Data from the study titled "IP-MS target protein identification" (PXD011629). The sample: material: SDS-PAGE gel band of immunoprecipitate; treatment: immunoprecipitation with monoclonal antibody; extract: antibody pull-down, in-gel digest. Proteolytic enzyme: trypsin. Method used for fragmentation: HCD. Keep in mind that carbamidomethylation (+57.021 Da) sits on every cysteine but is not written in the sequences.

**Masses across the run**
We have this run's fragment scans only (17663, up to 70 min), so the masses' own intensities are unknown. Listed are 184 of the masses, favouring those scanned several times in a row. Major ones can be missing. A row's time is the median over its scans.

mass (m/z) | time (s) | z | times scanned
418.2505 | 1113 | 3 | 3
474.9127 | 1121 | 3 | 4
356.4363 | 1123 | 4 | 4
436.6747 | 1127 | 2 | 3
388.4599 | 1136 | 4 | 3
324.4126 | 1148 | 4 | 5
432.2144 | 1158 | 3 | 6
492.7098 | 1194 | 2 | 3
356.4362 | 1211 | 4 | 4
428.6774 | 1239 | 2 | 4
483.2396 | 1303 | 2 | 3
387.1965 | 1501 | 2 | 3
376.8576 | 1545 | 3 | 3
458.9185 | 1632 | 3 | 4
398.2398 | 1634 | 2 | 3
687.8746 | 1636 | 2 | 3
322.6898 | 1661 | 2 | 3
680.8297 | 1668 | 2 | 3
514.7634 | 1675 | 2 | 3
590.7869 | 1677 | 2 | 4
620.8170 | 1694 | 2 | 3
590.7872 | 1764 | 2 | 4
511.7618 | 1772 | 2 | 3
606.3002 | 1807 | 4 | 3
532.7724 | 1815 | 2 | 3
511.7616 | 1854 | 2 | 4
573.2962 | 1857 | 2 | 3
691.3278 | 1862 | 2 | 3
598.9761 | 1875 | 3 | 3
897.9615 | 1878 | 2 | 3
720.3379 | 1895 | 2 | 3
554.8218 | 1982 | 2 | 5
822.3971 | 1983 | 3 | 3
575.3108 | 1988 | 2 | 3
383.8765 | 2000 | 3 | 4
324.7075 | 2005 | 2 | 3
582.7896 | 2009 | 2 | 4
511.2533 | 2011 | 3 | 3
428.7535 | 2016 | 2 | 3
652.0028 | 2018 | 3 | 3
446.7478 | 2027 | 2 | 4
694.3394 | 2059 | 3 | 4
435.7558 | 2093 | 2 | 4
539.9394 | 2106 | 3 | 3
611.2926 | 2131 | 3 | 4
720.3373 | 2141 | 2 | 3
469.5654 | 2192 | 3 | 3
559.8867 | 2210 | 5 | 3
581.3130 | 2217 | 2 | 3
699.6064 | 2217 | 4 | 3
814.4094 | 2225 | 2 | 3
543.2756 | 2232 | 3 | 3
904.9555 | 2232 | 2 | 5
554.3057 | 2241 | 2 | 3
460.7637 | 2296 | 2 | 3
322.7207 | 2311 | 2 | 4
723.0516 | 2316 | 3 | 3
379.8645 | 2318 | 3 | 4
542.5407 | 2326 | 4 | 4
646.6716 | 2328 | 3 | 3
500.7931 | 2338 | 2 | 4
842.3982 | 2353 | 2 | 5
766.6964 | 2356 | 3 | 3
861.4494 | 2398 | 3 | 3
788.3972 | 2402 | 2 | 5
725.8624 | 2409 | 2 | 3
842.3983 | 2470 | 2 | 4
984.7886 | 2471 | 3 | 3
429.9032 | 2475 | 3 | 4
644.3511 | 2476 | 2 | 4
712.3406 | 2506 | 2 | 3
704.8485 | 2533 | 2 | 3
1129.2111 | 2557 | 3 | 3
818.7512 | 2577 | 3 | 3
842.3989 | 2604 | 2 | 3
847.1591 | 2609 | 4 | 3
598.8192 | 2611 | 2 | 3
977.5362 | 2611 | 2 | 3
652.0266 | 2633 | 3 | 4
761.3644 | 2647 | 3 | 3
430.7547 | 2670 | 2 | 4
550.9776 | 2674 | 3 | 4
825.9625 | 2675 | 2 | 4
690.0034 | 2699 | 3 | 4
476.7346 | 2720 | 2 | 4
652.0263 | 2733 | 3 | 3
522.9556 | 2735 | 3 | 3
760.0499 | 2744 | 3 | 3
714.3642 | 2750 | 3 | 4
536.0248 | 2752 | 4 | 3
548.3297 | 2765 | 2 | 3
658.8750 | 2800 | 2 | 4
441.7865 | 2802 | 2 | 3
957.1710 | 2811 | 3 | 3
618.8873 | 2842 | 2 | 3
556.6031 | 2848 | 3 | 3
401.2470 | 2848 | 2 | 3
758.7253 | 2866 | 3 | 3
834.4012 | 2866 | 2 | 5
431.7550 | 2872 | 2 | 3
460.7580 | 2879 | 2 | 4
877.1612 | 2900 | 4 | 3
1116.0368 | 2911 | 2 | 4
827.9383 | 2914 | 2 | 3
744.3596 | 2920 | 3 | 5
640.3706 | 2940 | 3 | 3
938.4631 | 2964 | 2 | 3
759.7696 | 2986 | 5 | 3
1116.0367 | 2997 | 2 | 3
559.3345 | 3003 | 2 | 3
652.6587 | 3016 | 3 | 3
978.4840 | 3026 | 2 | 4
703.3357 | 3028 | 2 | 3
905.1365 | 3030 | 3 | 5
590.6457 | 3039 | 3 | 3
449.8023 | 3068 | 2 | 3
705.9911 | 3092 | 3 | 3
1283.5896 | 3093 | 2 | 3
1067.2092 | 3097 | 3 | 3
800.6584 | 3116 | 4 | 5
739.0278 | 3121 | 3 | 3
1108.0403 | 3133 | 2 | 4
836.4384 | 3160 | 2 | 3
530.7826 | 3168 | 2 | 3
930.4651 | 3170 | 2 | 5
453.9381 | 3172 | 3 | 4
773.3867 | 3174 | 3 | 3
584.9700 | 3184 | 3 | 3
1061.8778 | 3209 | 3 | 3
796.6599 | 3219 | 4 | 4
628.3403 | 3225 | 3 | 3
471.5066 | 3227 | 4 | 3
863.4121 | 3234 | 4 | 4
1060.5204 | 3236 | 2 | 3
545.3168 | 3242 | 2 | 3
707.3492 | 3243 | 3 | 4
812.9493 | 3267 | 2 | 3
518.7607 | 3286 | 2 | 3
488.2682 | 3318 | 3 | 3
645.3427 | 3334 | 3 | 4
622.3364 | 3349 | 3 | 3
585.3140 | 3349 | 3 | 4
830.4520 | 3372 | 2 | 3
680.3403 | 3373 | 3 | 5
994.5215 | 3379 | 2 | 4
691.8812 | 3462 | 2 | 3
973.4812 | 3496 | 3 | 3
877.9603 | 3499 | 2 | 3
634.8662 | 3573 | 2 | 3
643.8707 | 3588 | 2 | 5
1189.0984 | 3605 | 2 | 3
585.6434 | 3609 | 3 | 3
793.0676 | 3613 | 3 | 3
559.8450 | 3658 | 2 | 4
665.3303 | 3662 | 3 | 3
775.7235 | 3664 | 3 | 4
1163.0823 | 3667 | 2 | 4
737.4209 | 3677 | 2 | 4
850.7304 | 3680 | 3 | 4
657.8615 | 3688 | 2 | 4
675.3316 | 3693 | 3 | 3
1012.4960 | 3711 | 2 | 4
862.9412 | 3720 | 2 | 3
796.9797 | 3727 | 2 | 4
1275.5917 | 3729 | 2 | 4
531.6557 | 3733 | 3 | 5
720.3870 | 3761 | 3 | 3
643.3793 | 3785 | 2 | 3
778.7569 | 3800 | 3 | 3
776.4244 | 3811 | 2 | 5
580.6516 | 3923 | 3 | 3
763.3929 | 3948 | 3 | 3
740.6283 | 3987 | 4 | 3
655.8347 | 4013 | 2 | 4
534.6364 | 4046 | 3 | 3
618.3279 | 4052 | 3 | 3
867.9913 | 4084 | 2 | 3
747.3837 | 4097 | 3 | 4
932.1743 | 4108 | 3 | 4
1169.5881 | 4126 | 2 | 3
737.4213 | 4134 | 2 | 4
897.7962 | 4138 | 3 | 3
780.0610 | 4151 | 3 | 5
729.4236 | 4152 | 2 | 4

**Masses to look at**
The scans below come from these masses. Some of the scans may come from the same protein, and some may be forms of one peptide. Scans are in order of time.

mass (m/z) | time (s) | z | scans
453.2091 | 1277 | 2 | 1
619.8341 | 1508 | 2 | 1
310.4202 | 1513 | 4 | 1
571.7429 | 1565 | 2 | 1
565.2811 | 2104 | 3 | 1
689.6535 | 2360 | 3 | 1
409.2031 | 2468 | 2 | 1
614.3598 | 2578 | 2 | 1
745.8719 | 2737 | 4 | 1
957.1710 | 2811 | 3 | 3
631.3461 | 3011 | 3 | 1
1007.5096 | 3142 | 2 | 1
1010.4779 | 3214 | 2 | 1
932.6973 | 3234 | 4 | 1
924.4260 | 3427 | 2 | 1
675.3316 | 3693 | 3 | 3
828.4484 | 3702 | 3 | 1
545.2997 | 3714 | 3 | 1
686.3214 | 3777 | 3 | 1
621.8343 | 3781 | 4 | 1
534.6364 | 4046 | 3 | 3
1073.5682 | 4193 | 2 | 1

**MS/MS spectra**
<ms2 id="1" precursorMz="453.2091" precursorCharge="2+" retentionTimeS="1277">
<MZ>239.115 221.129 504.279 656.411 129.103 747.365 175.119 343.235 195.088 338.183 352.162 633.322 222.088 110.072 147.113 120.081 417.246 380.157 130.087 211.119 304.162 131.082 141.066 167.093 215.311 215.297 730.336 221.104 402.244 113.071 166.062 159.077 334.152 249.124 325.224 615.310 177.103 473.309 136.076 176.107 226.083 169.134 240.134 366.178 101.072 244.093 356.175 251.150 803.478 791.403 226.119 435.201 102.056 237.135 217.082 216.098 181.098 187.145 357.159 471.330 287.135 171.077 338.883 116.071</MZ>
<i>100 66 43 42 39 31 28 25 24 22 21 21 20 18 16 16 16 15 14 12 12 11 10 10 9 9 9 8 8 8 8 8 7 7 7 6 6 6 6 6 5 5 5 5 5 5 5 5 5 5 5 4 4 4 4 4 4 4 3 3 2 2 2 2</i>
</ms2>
Interpreted peaks: no ion series assigned
Putative peptide: not identified

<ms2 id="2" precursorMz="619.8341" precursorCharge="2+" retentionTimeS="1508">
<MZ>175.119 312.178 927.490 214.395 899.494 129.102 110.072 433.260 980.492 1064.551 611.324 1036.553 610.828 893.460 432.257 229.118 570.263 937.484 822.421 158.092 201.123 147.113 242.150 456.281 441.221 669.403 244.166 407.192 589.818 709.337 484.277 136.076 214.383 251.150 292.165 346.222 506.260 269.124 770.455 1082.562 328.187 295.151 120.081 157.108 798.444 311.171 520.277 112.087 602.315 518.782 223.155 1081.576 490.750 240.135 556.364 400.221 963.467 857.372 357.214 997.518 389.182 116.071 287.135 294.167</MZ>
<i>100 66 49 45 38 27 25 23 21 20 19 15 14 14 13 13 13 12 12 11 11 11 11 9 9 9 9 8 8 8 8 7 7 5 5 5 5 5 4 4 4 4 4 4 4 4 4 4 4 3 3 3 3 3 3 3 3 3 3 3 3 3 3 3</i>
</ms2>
Interpreted peaks:
m/z 175.12: y1 +R
m/z 312.18: y2 +H
m/z 441.22: y3 +E
m/z 570.26: y4 +E
m/z 997.52: y8
m/z 242.15: b3 +GAL
m/z 400.22: b5 +SA
m/z 669.40: b7 +LR
m/z 798.44: b8 +E
m/z 927.49: b9 +E
m/z 1064.55: b10 +H
m/z 157.11: y1-H2O
m/z 158.09: y1-NH3
m/z 294.17: y2-H2O
m/z 295.15: y2-NH3
m/z 709.34: y5-NH3
m/z 822.42: y6-NH3
m/z 893.46: y7-NH3
m/z 980.49: y8-NH3
m/z 490.75: y8-NH3^2+
m/z 311.17: b4-H2O
m/z 770.46: a8
m/z 899.49: a9
m/z 1036.55: a10
m/z 610.83: parent-H2O^2+
m/z 611.32: parent-NH3^2+
m/z 201.12: int(LS)
m/z 110.07: immonium H
m/z 112.09: immonium R-NH3
Putative peptide: GALSALREEHR, probability 0.99

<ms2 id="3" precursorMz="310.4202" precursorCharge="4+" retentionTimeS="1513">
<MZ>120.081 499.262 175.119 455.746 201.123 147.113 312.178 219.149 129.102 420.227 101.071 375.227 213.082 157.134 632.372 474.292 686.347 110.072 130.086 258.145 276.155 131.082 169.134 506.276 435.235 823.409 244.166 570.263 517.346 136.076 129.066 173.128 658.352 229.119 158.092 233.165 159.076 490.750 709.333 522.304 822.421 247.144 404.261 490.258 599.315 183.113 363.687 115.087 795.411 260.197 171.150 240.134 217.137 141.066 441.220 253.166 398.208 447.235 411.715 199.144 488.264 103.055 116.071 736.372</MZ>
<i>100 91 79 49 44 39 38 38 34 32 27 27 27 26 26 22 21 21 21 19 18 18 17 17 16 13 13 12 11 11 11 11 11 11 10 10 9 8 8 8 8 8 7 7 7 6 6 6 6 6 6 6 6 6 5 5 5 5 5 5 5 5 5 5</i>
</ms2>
Same neutral mass as scan 2, in a different charge state and at about the same time. The peaks in common include that scan's y1, y2, y3 and y4.
Interpreted peaks:
m/z 175.12: y1 +R
m/z 312.18: y2 +H
m/z 441.22: y3 +E
m/z 570.26: y4 +E
m/z 363.69: y5^2+ +R
m/z 420.23: y6^2+ +L
m/z 455.75: y7^2+ +A
m/z 499.26: y8^2+ +S
m/z 129.07: b2 +GA
m/z 158.09: y1-NH3
m/z 709.33: y5-NH3
m/z 822.42: y6-NH3
m/z 411.72: y6-NH3^2+
m/z 447.24: y7-NH3^2+
m/z 490.26: y8-H2O^2+
m/z 490.75: y8-NH3^2+
m/z 101.07: a2
m/z 110.07: immonium H
Putative peptide: GALSALREEHR, probability 0.99

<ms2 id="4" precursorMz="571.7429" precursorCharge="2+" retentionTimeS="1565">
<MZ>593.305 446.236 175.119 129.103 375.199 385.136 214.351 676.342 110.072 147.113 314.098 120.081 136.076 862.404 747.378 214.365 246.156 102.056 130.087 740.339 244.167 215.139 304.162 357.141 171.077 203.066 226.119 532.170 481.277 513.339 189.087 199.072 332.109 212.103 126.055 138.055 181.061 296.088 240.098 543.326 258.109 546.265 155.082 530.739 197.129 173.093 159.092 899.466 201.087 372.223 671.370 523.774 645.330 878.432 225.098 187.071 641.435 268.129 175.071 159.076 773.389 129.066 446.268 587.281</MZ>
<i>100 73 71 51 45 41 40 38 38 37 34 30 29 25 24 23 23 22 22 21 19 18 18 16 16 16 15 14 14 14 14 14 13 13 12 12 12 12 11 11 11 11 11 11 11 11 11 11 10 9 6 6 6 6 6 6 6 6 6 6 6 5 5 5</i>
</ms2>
Interpreted peaks:
m/z 175.12: y1 +R
m/z 304.16: y2 +E
m/z 375.20: y3 +A
m/z 446.24: y4 +A
m/z 593.31: y5 +F
m/z 740.34: y6 +M[Oxidation]
m/z 332.11: b3 +ESD
m/z 676.34: y6-CH4SO
m/z 747.38: y7-CH4SO
m/z 862.40: y8-CH4SO
m/z 199.07: b2-H2O
m/z 314.10: b3-H2O
m/z 385.14: b4-H2O
m/z 532.17: b5-H2O
m/z 102.06: a1
m/z 189.09: a2
m/z 159.08: int(DA-CO)
m/z 173.09: int(AE-CO)
m/z 175.07: int(SD-CO)
m/z 187.07: int(DA)
m/z 201.09: int(AE)
m/z 203.07: int(SD)
m/z 120.08: immonium F
Putative peptide: ESDAM[Oxidation]FAAER, probability 0.99

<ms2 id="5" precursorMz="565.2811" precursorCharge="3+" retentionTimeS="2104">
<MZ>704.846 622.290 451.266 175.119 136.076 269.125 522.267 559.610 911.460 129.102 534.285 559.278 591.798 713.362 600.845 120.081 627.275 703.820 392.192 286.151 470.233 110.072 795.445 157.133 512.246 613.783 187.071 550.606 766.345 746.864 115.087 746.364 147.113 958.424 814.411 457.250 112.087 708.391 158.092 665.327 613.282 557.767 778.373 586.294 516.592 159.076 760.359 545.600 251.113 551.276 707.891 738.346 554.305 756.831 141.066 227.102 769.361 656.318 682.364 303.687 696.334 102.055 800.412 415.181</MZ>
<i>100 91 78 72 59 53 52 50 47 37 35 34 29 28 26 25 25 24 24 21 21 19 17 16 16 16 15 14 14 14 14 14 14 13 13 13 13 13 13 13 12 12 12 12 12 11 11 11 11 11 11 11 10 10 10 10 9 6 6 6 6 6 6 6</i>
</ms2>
Interpreted peaks:
m/z 175.12: y1 +R
m/z 451.27: y3 +YL
m/z 713.36: y5 +FD
m/z 814.41: y6 +T
m/z 911.46: y7 +P
m/z 534.29: y8^2+ +R
m/z 591.80: y9^2+ +D
m/z 656.32: y10^2+ +E
m/z 704.85: y11^2+ +P
m/z 470.23: y11^3+
m/z 522.27: y12^3+ +R
m/z 286.15: b2 +ER
m/z 512.25: b4 +PE
m/z 627.28: b5 +D
m/z 392.19: b6^2+ +R
m/z 622.29: b10^2+
m/z 703.82: b11^2+ +Y
m/z 760.36: b12^2+ +L
m/z 158.09: y1-NH3
m/z 696.33: y5-NH3
m/z 269.13: b2-NH3
m/z 766.35: b6-NH3
m/z 613.28: b10-H2O^2+
m/z 613.78: b10-NH3^2+
m/z 102.06: a1
m/z 559.28: parent-H2O^3+
m/z 559.61: parent-NH3^3+
m/z 227.10: int(PE)
m/z 112.09: immonium R-NH3
m/z 120.08: immonium F
m/z 136.08: immonium Y
Putative peptide: ERPEDRPTFDYLR, probability 0.99
Probable co-eluting peptide: SKVDEAVAVLQAHQAK (3+), giving y1 147.11, y5 554.31, y6 682.36, y7 795.45, b8 800.41

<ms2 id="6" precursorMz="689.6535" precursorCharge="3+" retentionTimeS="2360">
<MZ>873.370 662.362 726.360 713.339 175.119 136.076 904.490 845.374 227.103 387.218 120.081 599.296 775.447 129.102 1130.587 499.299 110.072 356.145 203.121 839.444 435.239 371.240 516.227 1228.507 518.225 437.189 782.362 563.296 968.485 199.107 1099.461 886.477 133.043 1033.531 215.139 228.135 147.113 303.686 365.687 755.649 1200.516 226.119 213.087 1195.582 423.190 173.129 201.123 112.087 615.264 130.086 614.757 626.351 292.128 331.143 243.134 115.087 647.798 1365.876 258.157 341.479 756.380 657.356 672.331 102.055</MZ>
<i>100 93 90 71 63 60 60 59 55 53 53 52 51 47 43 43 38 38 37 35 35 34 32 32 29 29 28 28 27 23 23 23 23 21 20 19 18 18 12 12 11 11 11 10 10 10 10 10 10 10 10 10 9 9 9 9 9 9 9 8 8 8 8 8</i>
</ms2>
Interpreted peaks:
m/z 175.12: y1 +R
m/z 435.24: y3 +LM[Oxidation]
m/z 563.30: y4 +Q
m/z 726.36: y5 +Y
m/z 839.44: y6 +L
m/z 968.49: y7 +E
m/z 387.22: b3 +MVR
m/z 599.30: b5 +PD
m/z 713.34: b6 +N
m/z 873.37: b7 +C
m/z 437.19: b7^2+
m/z 1099.46: b9 +PE
m/z 1228.51: b10 +E
m/z 614.76: b10^2+
m/z 258.16: y2-CH4SO
m/z 371.24: y3-CH4SO
m/z 499.30: y4-CH4SO
m/z 662.36: y5-CH4SO
m/z 775.45: y6-CH4SO
m/z 904.49: y7-CH4SO
m/z 1033.53: y8-CH4SO
m/z 1130.59: y9-CH4SO
m/z 203.12: a2
m/z 845.37: a7
m/z 1200.52: a10
m/z 199.11: int(PE-CO)
m/z 213.09: int(PD)
m/z 215.14: int(EL-CO)
m/z 227.10: int(PE)
m/z 243.13: int(EL)
m/z 292.13: int(YQ)
m/z 356.15: int(PEE)
m/z 102.06: immonium E
m/z 112.09: immonium R-NH3
m/z 133.04: immonium C(cam)
m/z 136.08: immonium Y
m/z 615.26: b10^2+ 13C
Putative peptide: MVRPDNCPEELYQLM[Oxidation]R, probability 0.99

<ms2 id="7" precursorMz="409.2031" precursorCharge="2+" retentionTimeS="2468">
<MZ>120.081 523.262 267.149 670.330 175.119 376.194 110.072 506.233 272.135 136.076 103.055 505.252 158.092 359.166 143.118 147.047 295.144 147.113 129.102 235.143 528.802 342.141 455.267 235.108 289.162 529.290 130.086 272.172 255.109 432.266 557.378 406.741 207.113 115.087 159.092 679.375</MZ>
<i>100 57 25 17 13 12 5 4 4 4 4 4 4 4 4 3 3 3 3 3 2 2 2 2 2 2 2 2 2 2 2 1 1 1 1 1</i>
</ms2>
Interpreted peaks:
m/z 175.12: y1 +R
m/z 523.26: y5
m/z 670.33: y6 +F
m/z 295.14: b2 +FF
m/z 158.09: y1-NH3
m/z 505.25: y5-H2O
m/z 506.23: y5-NH3
m/z 267.15: a2
m/z 120.08: immonium F
Putative peptide: FFGFGSR, probability 0.75 / FFFGGSR, probability 0.05 / anything else, probability 0.20

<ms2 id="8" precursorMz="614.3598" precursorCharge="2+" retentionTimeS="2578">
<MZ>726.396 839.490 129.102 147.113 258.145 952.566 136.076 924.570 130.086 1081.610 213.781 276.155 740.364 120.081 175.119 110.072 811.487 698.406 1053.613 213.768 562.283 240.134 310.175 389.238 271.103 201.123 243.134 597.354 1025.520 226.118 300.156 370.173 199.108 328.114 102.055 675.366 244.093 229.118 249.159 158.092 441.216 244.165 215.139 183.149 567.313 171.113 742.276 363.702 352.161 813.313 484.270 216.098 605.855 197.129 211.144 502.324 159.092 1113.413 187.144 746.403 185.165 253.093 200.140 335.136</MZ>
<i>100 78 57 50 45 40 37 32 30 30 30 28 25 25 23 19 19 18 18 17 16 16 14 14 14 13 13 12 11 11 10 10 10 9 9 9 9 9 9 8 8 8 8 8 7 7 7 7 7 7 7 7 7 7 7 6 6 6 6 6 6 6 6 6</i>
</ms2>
Interpreted peaks:
m/z 147.11: y1 +K
m/z 276.16: y2 +E
m/z 389.24: y3 +I
m/z 502.32: y4 +I
m/z 484.27: b4
m/z 597.35: b5 +I
m/z 726.40: b6 +E
m/z 363.70: b6^2+
m/z 952.57: b8 +II
m/z 1081.61: b9 +E
m/z 129.10: y1-H2O
m/z 130.09: y1-NH3
m/z 258.15: y2-H2O
m/z 698.41: a6
m/z 924.57: a8
m/z 1053.61: a9
m/z 215.14: int(IE-CO)
m/z 243.13: int(IE)
m/z 102.06: immonium E
Putative peptide: RPMVIEIIEK, probability 0.99

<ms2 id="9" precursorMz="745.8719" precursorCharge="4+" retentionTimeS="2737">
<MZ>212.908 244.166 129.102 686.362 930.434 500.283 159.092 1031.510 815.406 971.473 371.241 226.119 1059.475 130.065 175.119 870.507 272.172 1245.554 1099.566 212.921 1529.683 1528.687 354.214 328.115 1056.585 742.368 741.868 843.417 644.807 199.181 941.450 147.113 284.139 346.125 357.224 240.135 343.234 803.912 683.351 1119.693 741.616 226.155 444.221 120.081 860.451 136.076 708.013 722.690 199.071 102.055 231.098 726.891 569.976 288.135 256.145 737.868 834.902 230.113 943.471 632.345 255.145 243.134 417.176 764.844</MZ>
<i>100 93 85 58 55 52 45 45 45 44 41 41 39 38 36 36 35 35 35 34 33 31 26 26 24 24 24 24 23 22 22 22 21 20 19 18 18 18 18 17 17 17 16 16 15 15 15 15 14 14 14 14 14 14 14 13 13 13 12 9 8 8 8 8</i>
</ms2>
Interpreted peaks:
m/z 175.12: y1 +R
m/z 272.17: y2 +P
m/z 371.24: y3 +V
m/z 500.28: y4 +E
m/z 686.36: y5 +W
m/z 815.41: y6 +E
m/z 930.43: y7 +D
m/z 1059.48: y8 +E
m/z 1245.55: y9 +W
m/z 1528.69: y11 +PW
m/z 764.84: y11^2+
m/z 941.45: y14^2+ +PQK
m/z 357.22: b3 +LSR
m/z 742.37: b6 +PCQ
m/z 843.42: b7 +T
m/z 971.47: b8 +Q
m/z 1099.57: b9 +K
m/z 726.89: b12^2+ +PQK
m/z 722.69: b17^3+
m/z 255.15: y2-NH3
m/z 354.21: y3-NH3
m/z 741.62: parent-NH3^4+
m/z 226.12: int(PQ)
m/z 226.16: int(KP)
m/z 230.11: int(QT)
m/z 256.15: int(PW-CO)
m/z 284.14: int(PW)
m/z 102.06: immonium E
m/z 159.09: immonium W
m/z 741.87: parent-NH3^4+ 13C
m/z 1529.68: y11 13C
Putative peptide: LSRPCQTQKPQKPWWEDEWEVPR, probability 0.99

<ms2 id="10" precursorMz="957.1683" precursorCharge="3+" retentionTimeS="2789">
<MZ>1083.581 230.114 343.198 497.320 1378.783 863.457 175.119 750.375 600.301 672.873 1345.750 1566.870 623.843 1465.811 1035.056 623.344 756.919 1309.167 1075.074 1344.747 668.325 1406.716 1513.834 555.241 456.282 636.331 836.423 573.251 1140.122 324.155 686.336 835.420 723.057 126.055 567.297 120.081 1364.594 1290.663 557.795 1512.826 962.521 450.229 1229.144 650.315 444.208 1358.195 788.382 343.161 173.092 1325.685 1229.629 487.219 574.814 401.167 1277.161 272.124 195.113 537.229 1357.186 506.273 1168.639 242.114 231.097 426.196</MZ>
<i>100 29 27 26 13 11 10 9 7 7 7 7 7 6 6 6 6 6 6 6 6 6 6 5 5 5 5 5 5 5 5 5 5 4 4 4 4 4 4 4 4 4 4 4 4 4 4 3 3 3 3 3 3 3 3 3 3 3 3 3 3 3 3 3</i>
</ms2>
Interpreted peaks:
m/z 175.12: y1 +R
m/z 497.32: y4 +PPK
m/z 1168.64: y10
m/z 1378.78: y12 +PL
m/z 1465.81: y13 +S
m/z 1566.87: y14 +T
m/z 1035.06: y18^2+
m/z 1083.58: y19^2+ +P
m/z 1140.12: y20^2+ +L
m/z 173.09: b2 +AT
m/z 1075.07: y19-NH3^2+
m/z 242.11: b3-H2O
m/z 343.16: b4-H2O
m/z 444.21: b5-H2O
m/z 573.25: b6-H2O
m/z 686.34: b7-H2O
m/z 195.11: int(PP)
m/z 231.10: int(TE)
m/z 324.16: int(PPE)
m/z 487.22: int(PPEY)
m/z 600.30: int(PPEYL)
Putative peptide: ATSTTELPPEYLTSPLSQQSQLPPKR, probability 0.90

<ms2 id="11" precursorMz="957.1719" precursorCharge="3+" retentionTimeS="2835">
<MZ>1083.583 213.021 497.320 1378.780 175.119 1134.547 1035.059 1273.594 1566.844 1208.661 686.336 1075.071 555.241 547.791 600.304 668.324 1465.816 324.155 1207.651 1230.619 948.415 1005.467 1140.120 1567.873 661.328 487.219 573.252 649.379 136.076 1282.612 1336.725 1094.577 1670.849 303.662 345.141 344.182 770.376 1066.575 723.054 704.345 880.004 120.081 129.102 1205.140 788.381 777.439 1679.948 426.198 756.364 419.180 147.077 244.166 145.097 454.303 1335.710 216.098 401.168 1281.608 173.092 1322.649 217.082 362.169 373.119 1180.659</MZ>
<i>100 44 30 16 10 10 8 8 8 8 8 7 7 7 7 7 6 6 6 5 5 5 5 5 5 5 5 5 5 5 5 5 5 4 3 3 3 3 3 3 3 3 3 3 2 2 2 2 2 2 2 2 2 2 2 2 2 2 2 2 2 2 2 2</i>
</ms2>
Same precursor as scan 10. Recurring here: that scan's b2, y1, y4, y12, y13, y18^2+, y19^2+ and y20^2+.
Interpreted peaks:
m/z 175.12: y1 +R
m/z 497.32: y4 +PPK
m/z 1378.78: y12
m/z 1465.82: y13 +S
m/z 1679.95: y15 +LT
m/z 1035.06: y18^2+ +PEY
m/z 1083.58: y19^2+ +P
m/z 1140.12: y20^2+ +L
m/z 173.09: b2 +AT
m/z 704.35: b7
m/z 1075.07: y19-NH3^2+
m/z 573.25: b6-H2O
m/z 686.34: b7-H2O
m/z 145.10: a2
m/z 216.10: int(SQ)
m/z 324.16: int(PPE)
m/z 344.18: int(TEL)
m/z 419.18: int(STTE)
m/z 487.22: int(PPEY)
m/z 600.30: int(PPEYL)
m/z 136.08: immonium Y
Putative peptide: ATSTTELPPEYLTSPLSQQSQLPPKR, probability 0.90

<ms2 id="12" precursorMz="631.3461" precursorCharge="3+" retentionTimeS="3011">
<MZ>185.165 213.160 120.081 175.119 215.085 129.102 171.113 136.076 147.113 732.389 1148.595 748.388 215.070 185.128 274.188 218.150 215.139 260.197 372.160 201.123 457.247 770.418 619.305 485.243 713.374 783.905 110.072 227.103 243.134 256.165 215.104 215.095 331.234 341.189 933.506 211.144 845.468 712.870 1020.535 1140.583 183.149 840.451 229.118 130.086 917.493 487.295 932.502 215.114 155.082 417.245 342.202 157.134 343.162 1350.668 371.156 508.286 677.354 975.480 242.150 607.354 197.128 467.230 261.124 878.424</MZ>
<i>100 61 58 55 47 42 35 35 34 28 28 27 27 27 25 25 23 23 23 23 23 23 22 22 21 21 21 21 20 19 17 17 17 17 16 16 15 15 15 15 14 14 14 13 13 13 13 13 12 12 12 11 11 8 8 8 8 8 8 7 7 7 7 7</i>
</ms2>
Interpreted peaks: no ion series assigned
Putative peptide: unassigned

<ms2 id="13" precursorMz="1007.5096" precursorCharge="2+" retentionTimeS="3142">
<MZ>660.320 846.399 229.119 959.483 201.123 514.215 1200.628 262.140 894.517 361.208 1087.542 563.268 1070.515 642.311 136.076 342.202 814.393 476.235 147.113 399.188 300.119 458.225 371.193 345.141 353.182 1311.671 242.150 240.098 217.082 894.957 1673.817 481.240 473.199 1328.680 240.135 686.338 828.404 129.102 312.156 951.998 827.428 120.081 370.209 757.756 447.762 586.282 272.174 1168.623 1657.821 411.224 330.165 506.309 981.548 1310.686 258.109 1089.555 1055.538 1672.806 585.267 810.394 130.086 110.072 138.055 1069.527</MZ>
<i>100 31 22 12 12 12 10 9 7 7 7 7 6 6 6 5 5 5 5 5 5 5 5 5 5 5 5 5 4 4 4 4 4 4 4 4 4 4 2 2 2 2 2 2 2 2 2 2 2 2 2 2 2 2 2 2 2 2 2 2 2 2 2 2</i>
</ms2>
Interpreted peaks:
m/z 147.11: y1 +K
m/z 262.14: y2 +D
m/z 361.21: y3 +V
m/z 476.24: y4 +D
m/z 563.27: y5 +S
m/z 660.32: y6 +P
m/z 846.40: y7 +W
m/z 959.48: y8 +L
m/z 1087.54: y9 +Q
m/z 1200.63: y10 +L
m/z 1328.68: y11 +Q
m/z 1672.81: y14 +SEQ
m/z 229.12: b2 +VE
m/z 342.20: b3 +L
m/z 686.34: b6 +SEQ
m/z 814.39: b7 +Q
m/z 1055.54: b9 +LQ
m/z 1168.62: b10 +L
m/z 129.10: y1-H2O
m/z 130.09: y1-NH3
m/z 458.23: y4-H2O
m/z 642.31: y6-H2O
m/z 1069.53: y9-H2O
m/z 1070.52: y9-NH3
m/z 411.22: b4-H2O
m/z 201.12: a2
m/z 217.08: int(SE)
m/z 240.10: int(EQ-H2O)
m/z 242.15: int(QL)
m/z 258.11: int(EQ)
m/z 300.12: int(PSD)
m/z 312.16: int(ELS-H2O)
m/z 330.17: int(ELS)
m/z 345.14: int(SEQ)
m/z 370.21: int(QQL)
m/z 399.19: int(PSDV)
m/z 473.20: int(SEQQ)
m/z 514.22: int(PSDVD)
Putative peptide: VELSEQQLQLWPSDVDK, probability 0.99

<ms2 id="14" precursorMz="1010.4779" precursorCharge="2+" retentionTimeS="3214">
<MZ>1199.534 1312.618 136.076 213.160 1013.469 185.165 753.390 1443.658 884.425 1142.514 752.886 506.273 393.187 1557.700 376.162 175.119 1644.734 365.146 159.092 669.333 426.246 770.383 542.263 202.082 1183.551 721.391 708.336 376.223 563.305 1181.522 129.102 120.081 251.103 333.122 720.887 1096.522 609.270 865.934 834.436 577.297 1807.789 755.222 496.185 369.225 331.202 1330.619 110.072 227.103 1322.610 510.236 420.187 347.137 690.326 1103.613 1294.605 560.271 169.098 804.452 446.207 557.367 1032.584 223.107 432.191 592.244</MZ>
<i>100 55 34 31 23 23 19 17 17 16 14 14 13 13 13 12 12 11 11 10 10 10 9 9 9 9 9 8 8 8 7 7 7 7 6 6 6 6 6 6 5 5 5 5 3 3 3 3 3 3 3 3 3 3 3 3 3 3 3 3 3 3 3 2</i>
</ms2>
Interpreted peaks:
m/z 175.12: y1 +R
m/z 393.19: y2 +W[Dioxidation]
m/z 506.27: y3 +L
m/z 669.33: y4 +Y
m/z 770.38: y5 +T
m/z 884.43: y6 +N
m/z 1013.47: y7 +E
m/z 1142.51: y8 +E
m/z 1199.53: y9 +G
m/z 1312.62: y10 +L
m/z 1443.66: y11 +M
m/z 1557.70: y12 +N
m/z 1644.73: y13 +S
m/z 1807.79: y14 +Y
m/z 213.16: b2 +VL
m/z 376.22: b3 +Y
m/z 577.30: b5 +SN
m/z 708.34: b6 +M
m/z 376.16: y2-NH3
m/z 1181.52: y9-H2O
m/z 1294.61: y10-H2O
m/z 560.27: b5-NH3
m/z 690.33: b6-H2O
m/z 185.17: a2
m/z 202.08: int(SN)
m/z 223.11: int(YS-CO)
m/z 251.10: int(YS)
m/z 333.12: int(SNM)
m/z 347.14: int(YSN-H2O)
m/z 365.15: int(YSN)
m/z 446.21: int(SNML)
m/z 496.19: int(YSNM)
m/z 136.08: immonium Y
m/z 159.09: immonium W
Putative peptide: VLYSNMLGEENTYLW[Dioxidation]R, probability 0.90

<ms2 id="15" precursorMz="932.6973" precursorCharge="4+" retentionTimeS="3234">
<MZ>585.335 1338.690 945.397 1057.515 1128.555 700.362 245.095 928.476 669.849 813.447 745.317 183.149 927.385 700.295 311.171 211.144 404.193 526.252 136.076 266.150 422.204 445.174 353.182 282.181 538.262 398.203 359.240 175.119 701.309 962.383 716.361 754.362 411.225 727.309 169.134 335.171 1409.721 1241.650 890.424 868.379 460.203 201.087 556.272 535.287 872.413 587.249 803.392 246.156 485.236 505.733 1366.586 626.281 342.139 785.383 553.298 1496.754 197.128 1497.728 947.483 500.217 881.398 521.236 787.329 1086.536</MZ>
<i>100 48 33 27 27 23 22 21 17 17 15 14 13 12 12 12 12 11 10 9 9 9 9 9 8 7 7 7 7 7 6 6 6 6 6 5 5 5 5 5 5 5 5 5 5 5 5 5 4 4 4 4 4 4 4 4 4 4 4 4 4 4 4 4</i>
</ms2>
Interpreted peaks:
m/z 175.12: y1 +R
m/z 246.16: y2 +A
m/z 359.24: y3 +L
m/z 585.34: y5 +PE
m/z 700.36: y6 +D
m/z 813.45: y7 +I
m/z 928.48: y8 +D
m/z 1057.52: y9 +E
m/z 1128.56: y10 +A
m/z 1338.69: y12 +PL
m/z 669.85: y12^2+
m/z 1409.72: y13 +A
m/z 1496.75: y14 +S
m/z 947.48: y18^2+
m/z 201.09: b2 +AE
m/z 445.17: b4 +PM[Oxidation]
m/z 700.30: b7 +PSA
m/z 787.33: b8 +S
m/z 945.40: b10 +SA
m/z 556.27: y10-NH3^2+
m/z 881.40: b10-CH4SO
m/z 927.39: b10-H2O
m/z 1366.59: b15-H2O
m/z 169.13: int(PV-CO)
m/z 183.15: int(PL-CO)
m/z 197.13: int(PV)
m/z 211.14: int(PL)
m/z 245.10: int(PM[Oxidation])
m/z 266.15: int(APP)
m/z 282.18: int(APL)
m/z 311.17: int(PVN)
m/z 353.18: int(SAPP)
m/z 398.20: int(SPVN)
m/z 411.23: int(PLAE)
m/z 485.24: int(PVNSS)
m/z 500.22: int(PM[Oxidation]PSA)
m/z 526.25: int(PLAED)
m/z 553.30: int(PPASSL)
m/z 587.25: int(PM[Oxidation]PSAS)
m/z 136.08: immonium Y
Putative peptide: AEPM[Oxidation]PSASSAPPASSLYSSPVNSSAPLAEDIDPELAR, probability 0.99

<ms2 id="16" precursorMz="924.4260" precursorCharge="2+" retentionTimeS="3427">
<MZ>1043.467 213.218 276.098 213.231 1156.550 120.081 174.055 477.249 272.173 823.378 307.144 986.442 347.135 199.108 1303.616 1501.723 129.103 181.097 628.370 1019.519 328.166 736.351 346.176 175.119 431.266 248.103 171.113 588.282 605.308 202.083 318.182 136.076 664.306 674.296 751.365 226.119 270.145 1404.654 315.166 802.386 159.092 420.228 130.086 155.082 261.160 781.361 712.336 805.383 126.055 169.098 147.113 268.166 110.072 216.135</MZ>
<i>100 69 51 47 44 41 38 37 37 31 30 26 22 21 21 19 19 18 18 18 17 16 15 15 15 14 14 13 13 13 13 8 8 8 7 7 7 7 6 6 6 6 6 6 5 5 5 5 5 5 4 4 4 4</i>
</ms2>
Interpreted peaks:
m/z 147.11: y1 +K
m/z 307.14: y2 +C
m/z 420.23: y3 +L
m/z 477.25: y4 +G
m/z 605.31: y5 +Q
m/z 736.35: y6 +M
m/z 823.38: y7 +S
m/z 986.44: y8 +Y
m/z 1043.47: y9 +G
m/z 1156.55: y10 +L
m/z 1303.62: y11 +F
m/z 1404.65: y12 +T
m/z 1501.72: y13 +P
m/z 751.37: y13^2+
m/z 276.10: b2 +GW[Dioxidation]
m/z 347.14: b3 +A
m/z 805.38: b7
m/z 129.10: y1-H2O
m/z 130.09: y1-NH3
m/z 588.28: y5-NH3
m/z 674.30: b6-H2O
m/z 248.10: a2
m/z 169.10: int(AP)
m/z 171.11: int(LG)
m/z 181.10: int(PT-H2O)
m/z 199.11: int(PT)
m/z 261.16: int(FL)
m/z 270.15: int(APT)
m/z 318.18: int(FLG)
m/z 328.17: int(PTF-H2O)
m/z 346.18: int(PTF)
m/z 120.08: immonium F
m/z 136.08: immonium Y
m/z 159.09: immonium W
Putative peptide: GW[Dioxidation]APTFLGYSMQGLCK, probability 0.60 / GW[Dioxidation]APTFIGYSMQGLCK, probability 0.25

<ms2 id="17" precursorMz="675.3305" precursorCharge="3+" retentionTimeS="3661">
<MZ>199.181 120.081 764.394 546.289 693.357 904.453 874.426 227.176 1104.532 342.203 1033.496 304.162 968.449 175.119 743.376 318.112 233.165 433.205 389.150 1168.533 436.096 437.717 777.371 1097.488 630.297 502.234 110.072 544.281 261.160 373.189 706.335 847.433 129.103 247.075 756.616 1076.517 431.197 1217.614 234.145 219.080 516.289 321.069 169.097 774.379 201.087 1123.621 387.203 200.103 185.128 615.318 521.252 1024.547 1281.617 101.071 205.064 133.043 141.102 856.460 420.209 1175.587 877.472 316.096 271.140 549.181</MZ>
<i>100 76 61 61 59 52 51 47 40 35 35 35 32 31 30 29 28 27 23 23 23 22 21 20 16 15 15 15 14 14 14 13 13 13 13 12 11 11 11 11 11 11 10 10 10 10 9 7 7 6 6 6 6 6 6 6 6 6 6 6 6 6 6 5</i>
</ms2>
Interpreted peaks:
m/z 175.12: y1 +R
m/z 304.16: y2 +E
m/z 433.21: y3 +E
m/z 546.29: y4 +I
m/z 693.36: y5 +F
m/z 764.39: y6 +A
m/z 968.45: y8 +GM[Oxidation]
m/z 1097.49: y9 +E
m/z 1168.53: y10 +A
m/z 1281.62: y11 +I
m/z 227.18: b2 +LL
m/z 342.20: b3 +D
m/z 544.28: b5 +MA
m/z 615.32: b6 +A
m/z 743.38: b7 +Q
m/z 856.46: b8 +I
m/z 847.43: y7-CH4SO
m/z 904.45: y8-CH4SO
m/z 1033.50: y9-CH4SO
m/z 1104.53: y10-CH4SO
m/z 1217.61: y11-CH4SO
m/z 199.18: a2
m/z 516.29: a5
m/z 185.13: int(IA)
m/z 200.10: int(AQ)
m/z 201.09: int(AE)
m/z 205.06: int(GM[Oxidation])
m/z 219.08: int(M[Oxidation]A)
m/z 233.17: int(FI-CO)
m/z 247.08: int(DM)
m/z 261.16: int(FI)
m/z 271.14: int(AAQ)
m/z 318.11: int(DMA)
m/z 389.15: int(DMAA)
m/z 431.20: int(LDMA)
m/z 101.07: immonium Q
m/z 120.08: immonium F
Putative peptide: LLDMAAQIAEGM[Oxidation]AFIEER, probability 0.99
Probable co-eluting peptide: LICCDILDVLDKHLIPAANTGESK (4+), giving y2 234.15, y4 420.21, y7 706.34, y8 777.37, y9 874.43

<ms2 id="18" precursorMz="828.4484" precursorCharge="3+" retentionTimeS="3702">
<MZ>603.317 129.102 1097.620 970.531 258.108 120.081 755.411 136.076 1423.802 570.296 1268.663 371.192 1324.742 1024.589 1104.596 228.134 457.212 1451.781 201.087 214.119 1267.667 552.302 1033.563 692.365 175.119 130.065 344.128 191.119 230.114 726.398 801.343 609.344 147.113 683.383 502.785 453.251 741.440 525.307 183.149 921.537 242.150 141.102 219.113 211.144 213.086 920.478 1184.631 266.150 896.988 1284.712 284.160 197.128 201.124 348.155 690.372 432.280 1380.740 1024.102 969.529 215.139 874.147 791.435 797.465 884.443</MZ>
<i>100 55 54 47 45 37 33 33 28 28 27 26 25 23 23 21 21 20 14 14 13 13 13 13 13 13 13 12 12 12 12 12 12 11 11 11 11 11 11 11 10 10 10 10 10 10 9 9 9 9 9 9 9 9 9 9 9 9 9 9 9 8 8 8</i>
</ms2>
Interpreted peaks:
m/z 147.11: y1 +K
m/z 432.28: y4 +SVV
m/z 692.37: y6 +ME
m/z 791.44: y7 +V
m/z 920.48: y8 +E
m/z 1033.56: y9 +L
m/z 1104.60: y10 +A
m/z 1267.67: y11 +Y
m/z 1380.74: y12 +L
m/z 1451.78: y13 +A
m/z 726.40: y13^2+
m/z 552.30: b10^2+
m/z 690.37: b12^2+ +LY
m/z 129.10: y1-H2O
m/z 211.14: b2-NH3
m/z 136.08: immonium Y
Putative peptide: KVNDKNPHVALYALEVMESVVK, probability 0.90

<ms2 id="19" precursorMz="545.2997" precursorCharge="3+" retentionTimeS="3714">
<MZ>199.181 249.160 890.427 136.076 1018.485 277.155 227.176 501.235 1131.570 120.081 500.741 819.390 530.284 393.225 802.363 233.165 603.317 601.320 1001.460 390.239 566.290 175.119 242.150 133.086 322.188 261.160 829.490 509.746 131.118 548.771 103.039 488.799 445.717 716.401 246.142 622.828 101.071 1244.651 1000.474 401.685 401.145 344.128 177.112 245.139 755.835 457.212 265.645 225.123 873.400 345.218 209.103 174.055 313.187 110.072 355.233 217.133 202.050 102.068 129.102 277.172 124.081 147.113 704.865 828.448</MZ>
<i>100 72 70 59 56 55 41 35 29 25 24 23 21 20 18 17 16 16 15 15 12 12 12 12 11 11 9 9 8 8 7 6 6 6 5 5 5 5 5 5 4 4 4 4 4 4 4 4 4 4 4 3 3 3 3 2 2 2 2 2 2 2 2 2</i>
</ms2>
Interpreted peaks:
m/z 175.12: y1 +R
m/z 322.19: y2 +F
m/z 393.23: y3 +A
m/z 530.28: y4 +H
m/z 265.65: y4^2+
m/z 601.32: y5 +A
m/z 819.39: y6 +W[Dioxidation]
m/z 890.43: y7 +A
m/z 445.72: y7^2+
m/z 1018.49: y8 +Q
m/z 509.75: y8^2+
m/z 1131.57: y9 +I
m/z 566.29: y9^2+
m/z 1244.65: y10 +L
m/z 622.83: y10^2+
m/z 227.18: b2 +IL
m/z 390.24: b3 +Y
m/z 802.36: y6-NH3
m/z 401.69: y6-NH3^2+
m/z 873.40: y7-NH3
m/z 1001.46: y8-NH3
m/z 501.24: y8-NH3^2+
m/z 199.18: a2
m/z 209.10: int(AH)
m/z 242.15: int(IQ)
m/z 249.16: int(LY-CO)
m/z 277.16: int(LY)
m/z 313.19: int(IQA)
m/z 355.23: int(LIQ)
m/z 101.07: immonium Q
m/z 110.07: immonium H
m/z 120.08: immonium F
m/z 136.08: immonium Y
Putative peptide: ILYLIQAW[Dioxidation]AHAFR, probability 0.90

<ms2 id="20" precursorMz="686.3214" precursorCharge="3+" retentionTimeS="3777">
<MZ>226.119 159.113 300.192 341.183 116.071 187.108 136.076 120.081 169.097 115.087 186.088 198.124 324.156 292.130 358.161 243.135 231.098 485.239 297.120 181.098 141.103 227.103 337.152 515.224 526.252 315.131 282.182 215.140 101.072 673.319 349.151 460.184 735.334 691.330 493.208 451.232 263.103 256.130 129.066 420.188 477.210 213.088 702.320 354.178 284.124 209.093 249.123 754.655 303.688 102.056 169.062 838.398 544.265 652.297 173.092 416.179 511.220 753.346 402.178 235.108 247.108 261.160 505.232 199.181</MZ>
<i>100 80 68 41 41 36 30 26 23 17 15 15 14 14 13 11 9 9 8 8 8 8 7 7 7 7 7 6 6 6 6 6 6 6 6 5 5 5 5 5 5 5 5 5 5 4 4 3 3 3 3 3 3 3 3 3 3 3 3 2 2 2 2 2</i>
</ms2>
Interpreted peaks:
m/z 116.07: y1 +P
m/z 341.18: y3 +PQ
m/z 187.11: b2 +SV
m/z 300.19: b3 +L
m/z 544.27: b5 +ED
m/z 691.33: b6 +F
m/z 838.40: b7 +F
m/z 226.12: y2-H2O
m/z 227.10: y2-NH3
m/z 324.16: y3-NH3
m/z 451.23: y4-H2O
m/z 169.10: b2-H2O
m/z 282.18: b3-H2O
m/z 526.25: b5-H2O
m/z 673.32: b6-H2O
m/z 159.11: a2
m/z 173.09: int(TA)
m/z 186.09: int(GQ)
m/z 213.09: int(TE-H2O)
m/z 215.14: int(LE-CO)
m/z 231.10: int(TE)
m/z 235.11: int(DF-CO)
m/z 243.14: int(LE)
m/z 249.12: int(FT)
m/z 263.10: int(DF)
m/z 292.13: int(QY)
m/z 297.12: int(EGQ-H2O)
m/z 315.13: int(EGQ)
m/z 349.15: int(GQY)
m/z 354.18: int(QPQ)
m/z 358.16: int(LED)
m/z 416.18: int(TEGQ)
m/z 420.19: int(QYQ)
m/z 477.21: int(GQYQ)
m/z 505.23: int(LEDF)
m/z 511.22: int(DFFT)
m/z 101.07: immonium Q
m/z 102.06: immonium E
m/z 120.08: immonium F
m/z 136.08: immonium Y
Putative peptide: SVLEDFFTATEGQYQPQP, probability 0.90

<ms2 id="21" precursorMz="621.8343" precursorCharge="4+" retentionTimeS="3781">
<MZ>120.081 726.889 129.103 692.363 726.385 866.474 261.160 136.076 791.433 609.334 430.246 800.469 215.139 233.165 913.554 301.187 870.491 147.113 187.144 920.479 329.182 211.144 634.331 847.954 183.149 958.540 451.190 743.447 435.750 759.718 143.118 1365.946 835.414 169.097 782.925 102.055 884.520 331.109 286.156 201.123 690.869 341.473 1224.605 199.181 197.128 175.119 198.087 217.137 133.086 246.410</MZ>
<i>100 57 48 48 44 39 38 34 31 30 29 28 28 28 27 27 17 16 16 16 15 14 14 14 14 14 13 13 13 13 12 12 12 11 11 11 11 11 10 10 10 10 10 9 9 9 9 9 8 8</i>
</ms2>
Interpreted peaks:
m/z 147.11: y1 +K
m/z 692.36: y6
m/z 791.43: y7 +V
m/z 920.48: y8 +E
m/z 634.33: y11^2+ +YAL
m/z 609.33: b11^2+
m/z 690.87: b12^2+ +Y
m/z 726.39: b13^2+ +A
m/z 782.93: b14^2+ +L
m/z 129.10: y1-H2O
m/z 211.14: b2-NH3
m/z 102.06: immonium E
m/z 136.08: immonium Y
m/z 726.89: b13^2+ 13C
Putative peptide: KVNDKN[Deamidated]PHVALYALEVMESVVK, probability 0.20 / KVN[Deamidated]DKNPHVALYALEVMESVVK, probability 0.20 / anything else, probability 0.60

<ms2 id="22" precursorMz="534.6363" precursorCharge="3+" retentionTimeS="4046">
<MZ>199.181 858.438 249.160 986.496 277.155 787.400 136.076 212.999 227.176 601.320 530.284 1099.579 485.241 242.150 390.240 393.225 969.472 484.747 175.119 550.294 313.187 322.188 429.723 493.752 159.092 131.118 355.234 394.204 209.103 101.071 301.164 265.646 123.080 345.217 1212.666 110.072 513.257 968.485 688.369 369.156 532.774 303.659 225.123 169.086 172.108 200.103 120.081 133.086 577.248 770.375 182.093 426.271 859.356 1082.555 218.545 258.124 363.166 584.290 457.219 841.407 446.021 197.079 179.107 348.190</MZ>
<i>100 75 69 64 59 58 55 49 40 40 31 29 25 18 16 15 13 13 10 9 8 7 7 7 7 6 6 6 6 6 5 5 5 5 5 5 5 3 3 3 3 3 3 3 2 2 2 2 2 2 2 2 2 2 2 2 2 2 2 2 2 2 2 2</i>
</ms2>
Compared with scan 19, this peptide measures about 31.99 Da lighter. The peaks in common include scan 19's b2, b3, y1, y2, y3, y4, y4^2+ and y5. Shifted by that mass, divided by the ion's charge: that scan's y6 to 787.40, y7 to 858.44, y7^2+ to 429.72, y8 to 986.50, y8^2+ to 493.75.
Interpreted peaks:
m/z 175.12: y1 +R
m/z 322.19: y2 +F
m/z 393.23: y3 +A
m/z 530.28: y4 +H
m/z 265.65: y4^2+
m/z 601.32: y5 +A
m/z 301.16: y5^2+
m/z 787.40: y6 +W
m/z 394.20: y6^2+
m/z 858.44: y7 +A
m/z 429.72: y7^2+
m/z 986.50: y8 +Q
m/z 493.75: y8^2+
m/z 1099.58: y9 +I
m/z 550.29: y9^2+
m/z 1212.67: y10 +L
m/z 688.37: y11^2+ +Y
m/z 227.18: b2 +IL
m/z 390.24: b3 +Y
m/z 513.26: y4-NH3
m/z 584.29: y5-NH3
m/z 770.38: y6-NH3
m/z 841.41: y7-NH3
m/z 969.47: y8-NH3
m/z 485.24: y8-NH3^2+
m/z 1082.56: y9-NH3
m/z 199.18: a2
m/z 172.11: int(QA-CO)
m/z 200.10: int(QA)
m/z 209.10: int(AH)
m/z 242.15: int(IQ)
m/z 249.16: int(LY-CO)
m/z 258.12: int(AW)
m/z 277.16: int(LY)
m/z 313.19: int(IQA)
m/z 355.23: int(LIQ)
m/z 426.27: int(LIQA)
m/z 457.22: int(QAWA)
m/z 101.07: immonium Q
m/z 110.07: immonium H
m/z 120.08: immonium F
m/z 136.08: immonium Y
m/z 159.09: immonium W
Putative peptide: ILYLIQAWAHAFR, probability 0.99

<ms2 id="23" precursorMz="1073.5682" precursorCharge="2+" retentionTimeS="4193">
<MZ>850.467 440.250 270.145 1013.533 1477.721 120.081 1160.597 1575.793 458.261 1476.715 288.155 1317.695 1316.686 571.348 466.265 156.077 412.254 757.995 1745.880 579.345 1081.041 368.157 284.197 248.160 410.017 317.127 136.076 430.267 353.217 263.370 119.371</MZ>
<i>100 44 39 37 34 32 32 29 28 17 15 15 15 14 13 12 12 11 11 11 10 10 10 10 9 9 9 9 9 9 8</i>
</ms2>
Interpreted peaks:
m/z 248.16: y2 +TK
m/z 466.27: y4 +AF
m/z 579.35: y5 +L
m/z 850.47: y8 +PSS
m/z 1013.53: y9 +Y
m/z 1160.60: y10 +F
m/z 1316.69: y12 +GV
m/z 1476.72: y13 +C
m/z 1575.79: y14 +V
m/z 1745.88: y16 +GI
m/z 288.16: b3 +SSL
m/z 458.26: b5 +IG
m/z 571.35: b6 +I
m/z 270.15: b3-H2O
m/z 440.25: b5-H2O
m/z 430.27: a5
m/z 284.20: int(LIG)
m/z 317.13: int(VCG)
m/z 120.08: immonium F
m/z 136.08: immonium Y
m/z 1317.70: y12 13C
Putative peptide: SSLIGIVCGVFYPSSLAFTK, probability 0.99

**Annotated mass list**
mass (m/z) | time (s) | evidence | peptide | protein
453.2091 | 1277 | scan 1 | unknown | -
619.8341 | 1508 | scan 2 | GALSALREEHR | HGS
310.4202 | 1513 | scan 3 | GALSALREEHR | HGS
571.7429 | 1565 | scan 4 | ESDAM[Oxidation]FAAER | HGS
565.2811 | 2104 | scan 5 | ERPEDRPTFDYLR | LCK
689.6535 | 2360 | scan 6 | MVRPDNCPEELYQLM[Oxidation]R | LCK
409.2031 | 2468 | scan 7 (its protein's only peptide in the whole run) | FFGFGSR (uncertain) | 1-phosphatidylinositol-3-phosphate 5-kinase (A0A1D6N5V0), if the peptide is right (rests on one peptide)
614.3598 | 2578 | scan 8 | RPMVIEIIEK | TMEM126B
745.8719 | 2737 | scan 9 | LSRPCQTQKPQKPWWEDEWEVPR | LCK
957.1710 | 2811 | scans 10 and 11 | ATSTTELPPEYLTSPLSQQSQLPPKR | HGS
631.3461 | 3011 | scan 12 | unknown | -
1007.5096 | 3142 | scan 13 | VELSEQQLQLWPSDVDK | CNP
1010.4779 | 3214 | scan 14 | VLYSNMLGEENTYLW[Dioxidation]R | SLC25A3
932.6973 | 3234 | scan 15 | AEPM[Oxidation]PSASSAPPASSLYSSPVNSSAPLAEDIDPELAR | HGS
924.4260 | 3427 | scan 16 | GW[Dioxidation]APTFLGYSMQGLCK (I or L uncertain) | SLC25A3
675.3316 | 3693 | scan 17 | LLDMAAQIAEGM[Oxidation]AFIEER | LCK
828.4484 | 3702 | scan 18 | KVNDKNPHVALYALEVMESVVK | HGS
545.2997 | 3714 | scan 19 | ILYLIQAW[Dioxidation]AHAFR | HGS
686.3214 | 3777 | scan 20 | SVLEDFFTATEGQYQPQP | LCK
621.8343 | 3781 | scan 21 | KVNDKN[Deamidated]PHVALYALEVMESVVK (only a guess) | HGS, if the peptide is right
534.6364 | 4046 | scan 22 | ILYLIQAWAHAFR | HGS
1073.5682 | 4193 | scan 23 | SSLIGIVCGVFYPSSLAFTK | TMEM126B

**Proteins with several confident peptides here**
- Scans 2, 3, 4, 10, 11, 15, 18, 19 and 22: 6 peptides of Hepatocyte growth factor-regulated tyrosine kinase substrate (HGS, O14964, Homo sapiens). These scans cover residues 52-73, 108-120, 147-156, 227-252, 292-328 and 482-492 of its 777 residues. Scan 21 may belong here too.
- Scans 5, 6, 9, 17 and 20: 5 peptides of Tyrosine-protein kinase Lck (LCK, P06239, Homo sapiens). These scans cover residues 220-242, 341-358, 459-474 and 479-509 of its 509 residues.
- Scans 8 and 23: 2 peptides of Complex I assembly factor TMEM126B, mitochondrial (TMEM126B, Q8IUX1, Homo sapiens). These scans cover residues 50-59 and 144-163 of its 230 residues.
- Scans 14 and 16: 2 peptides of Solute carrier family 25 member 3 (SLC25A3, Q00325, Homo sapiens). These scans cover residues 122-137 and 146-161 of its 362 residues.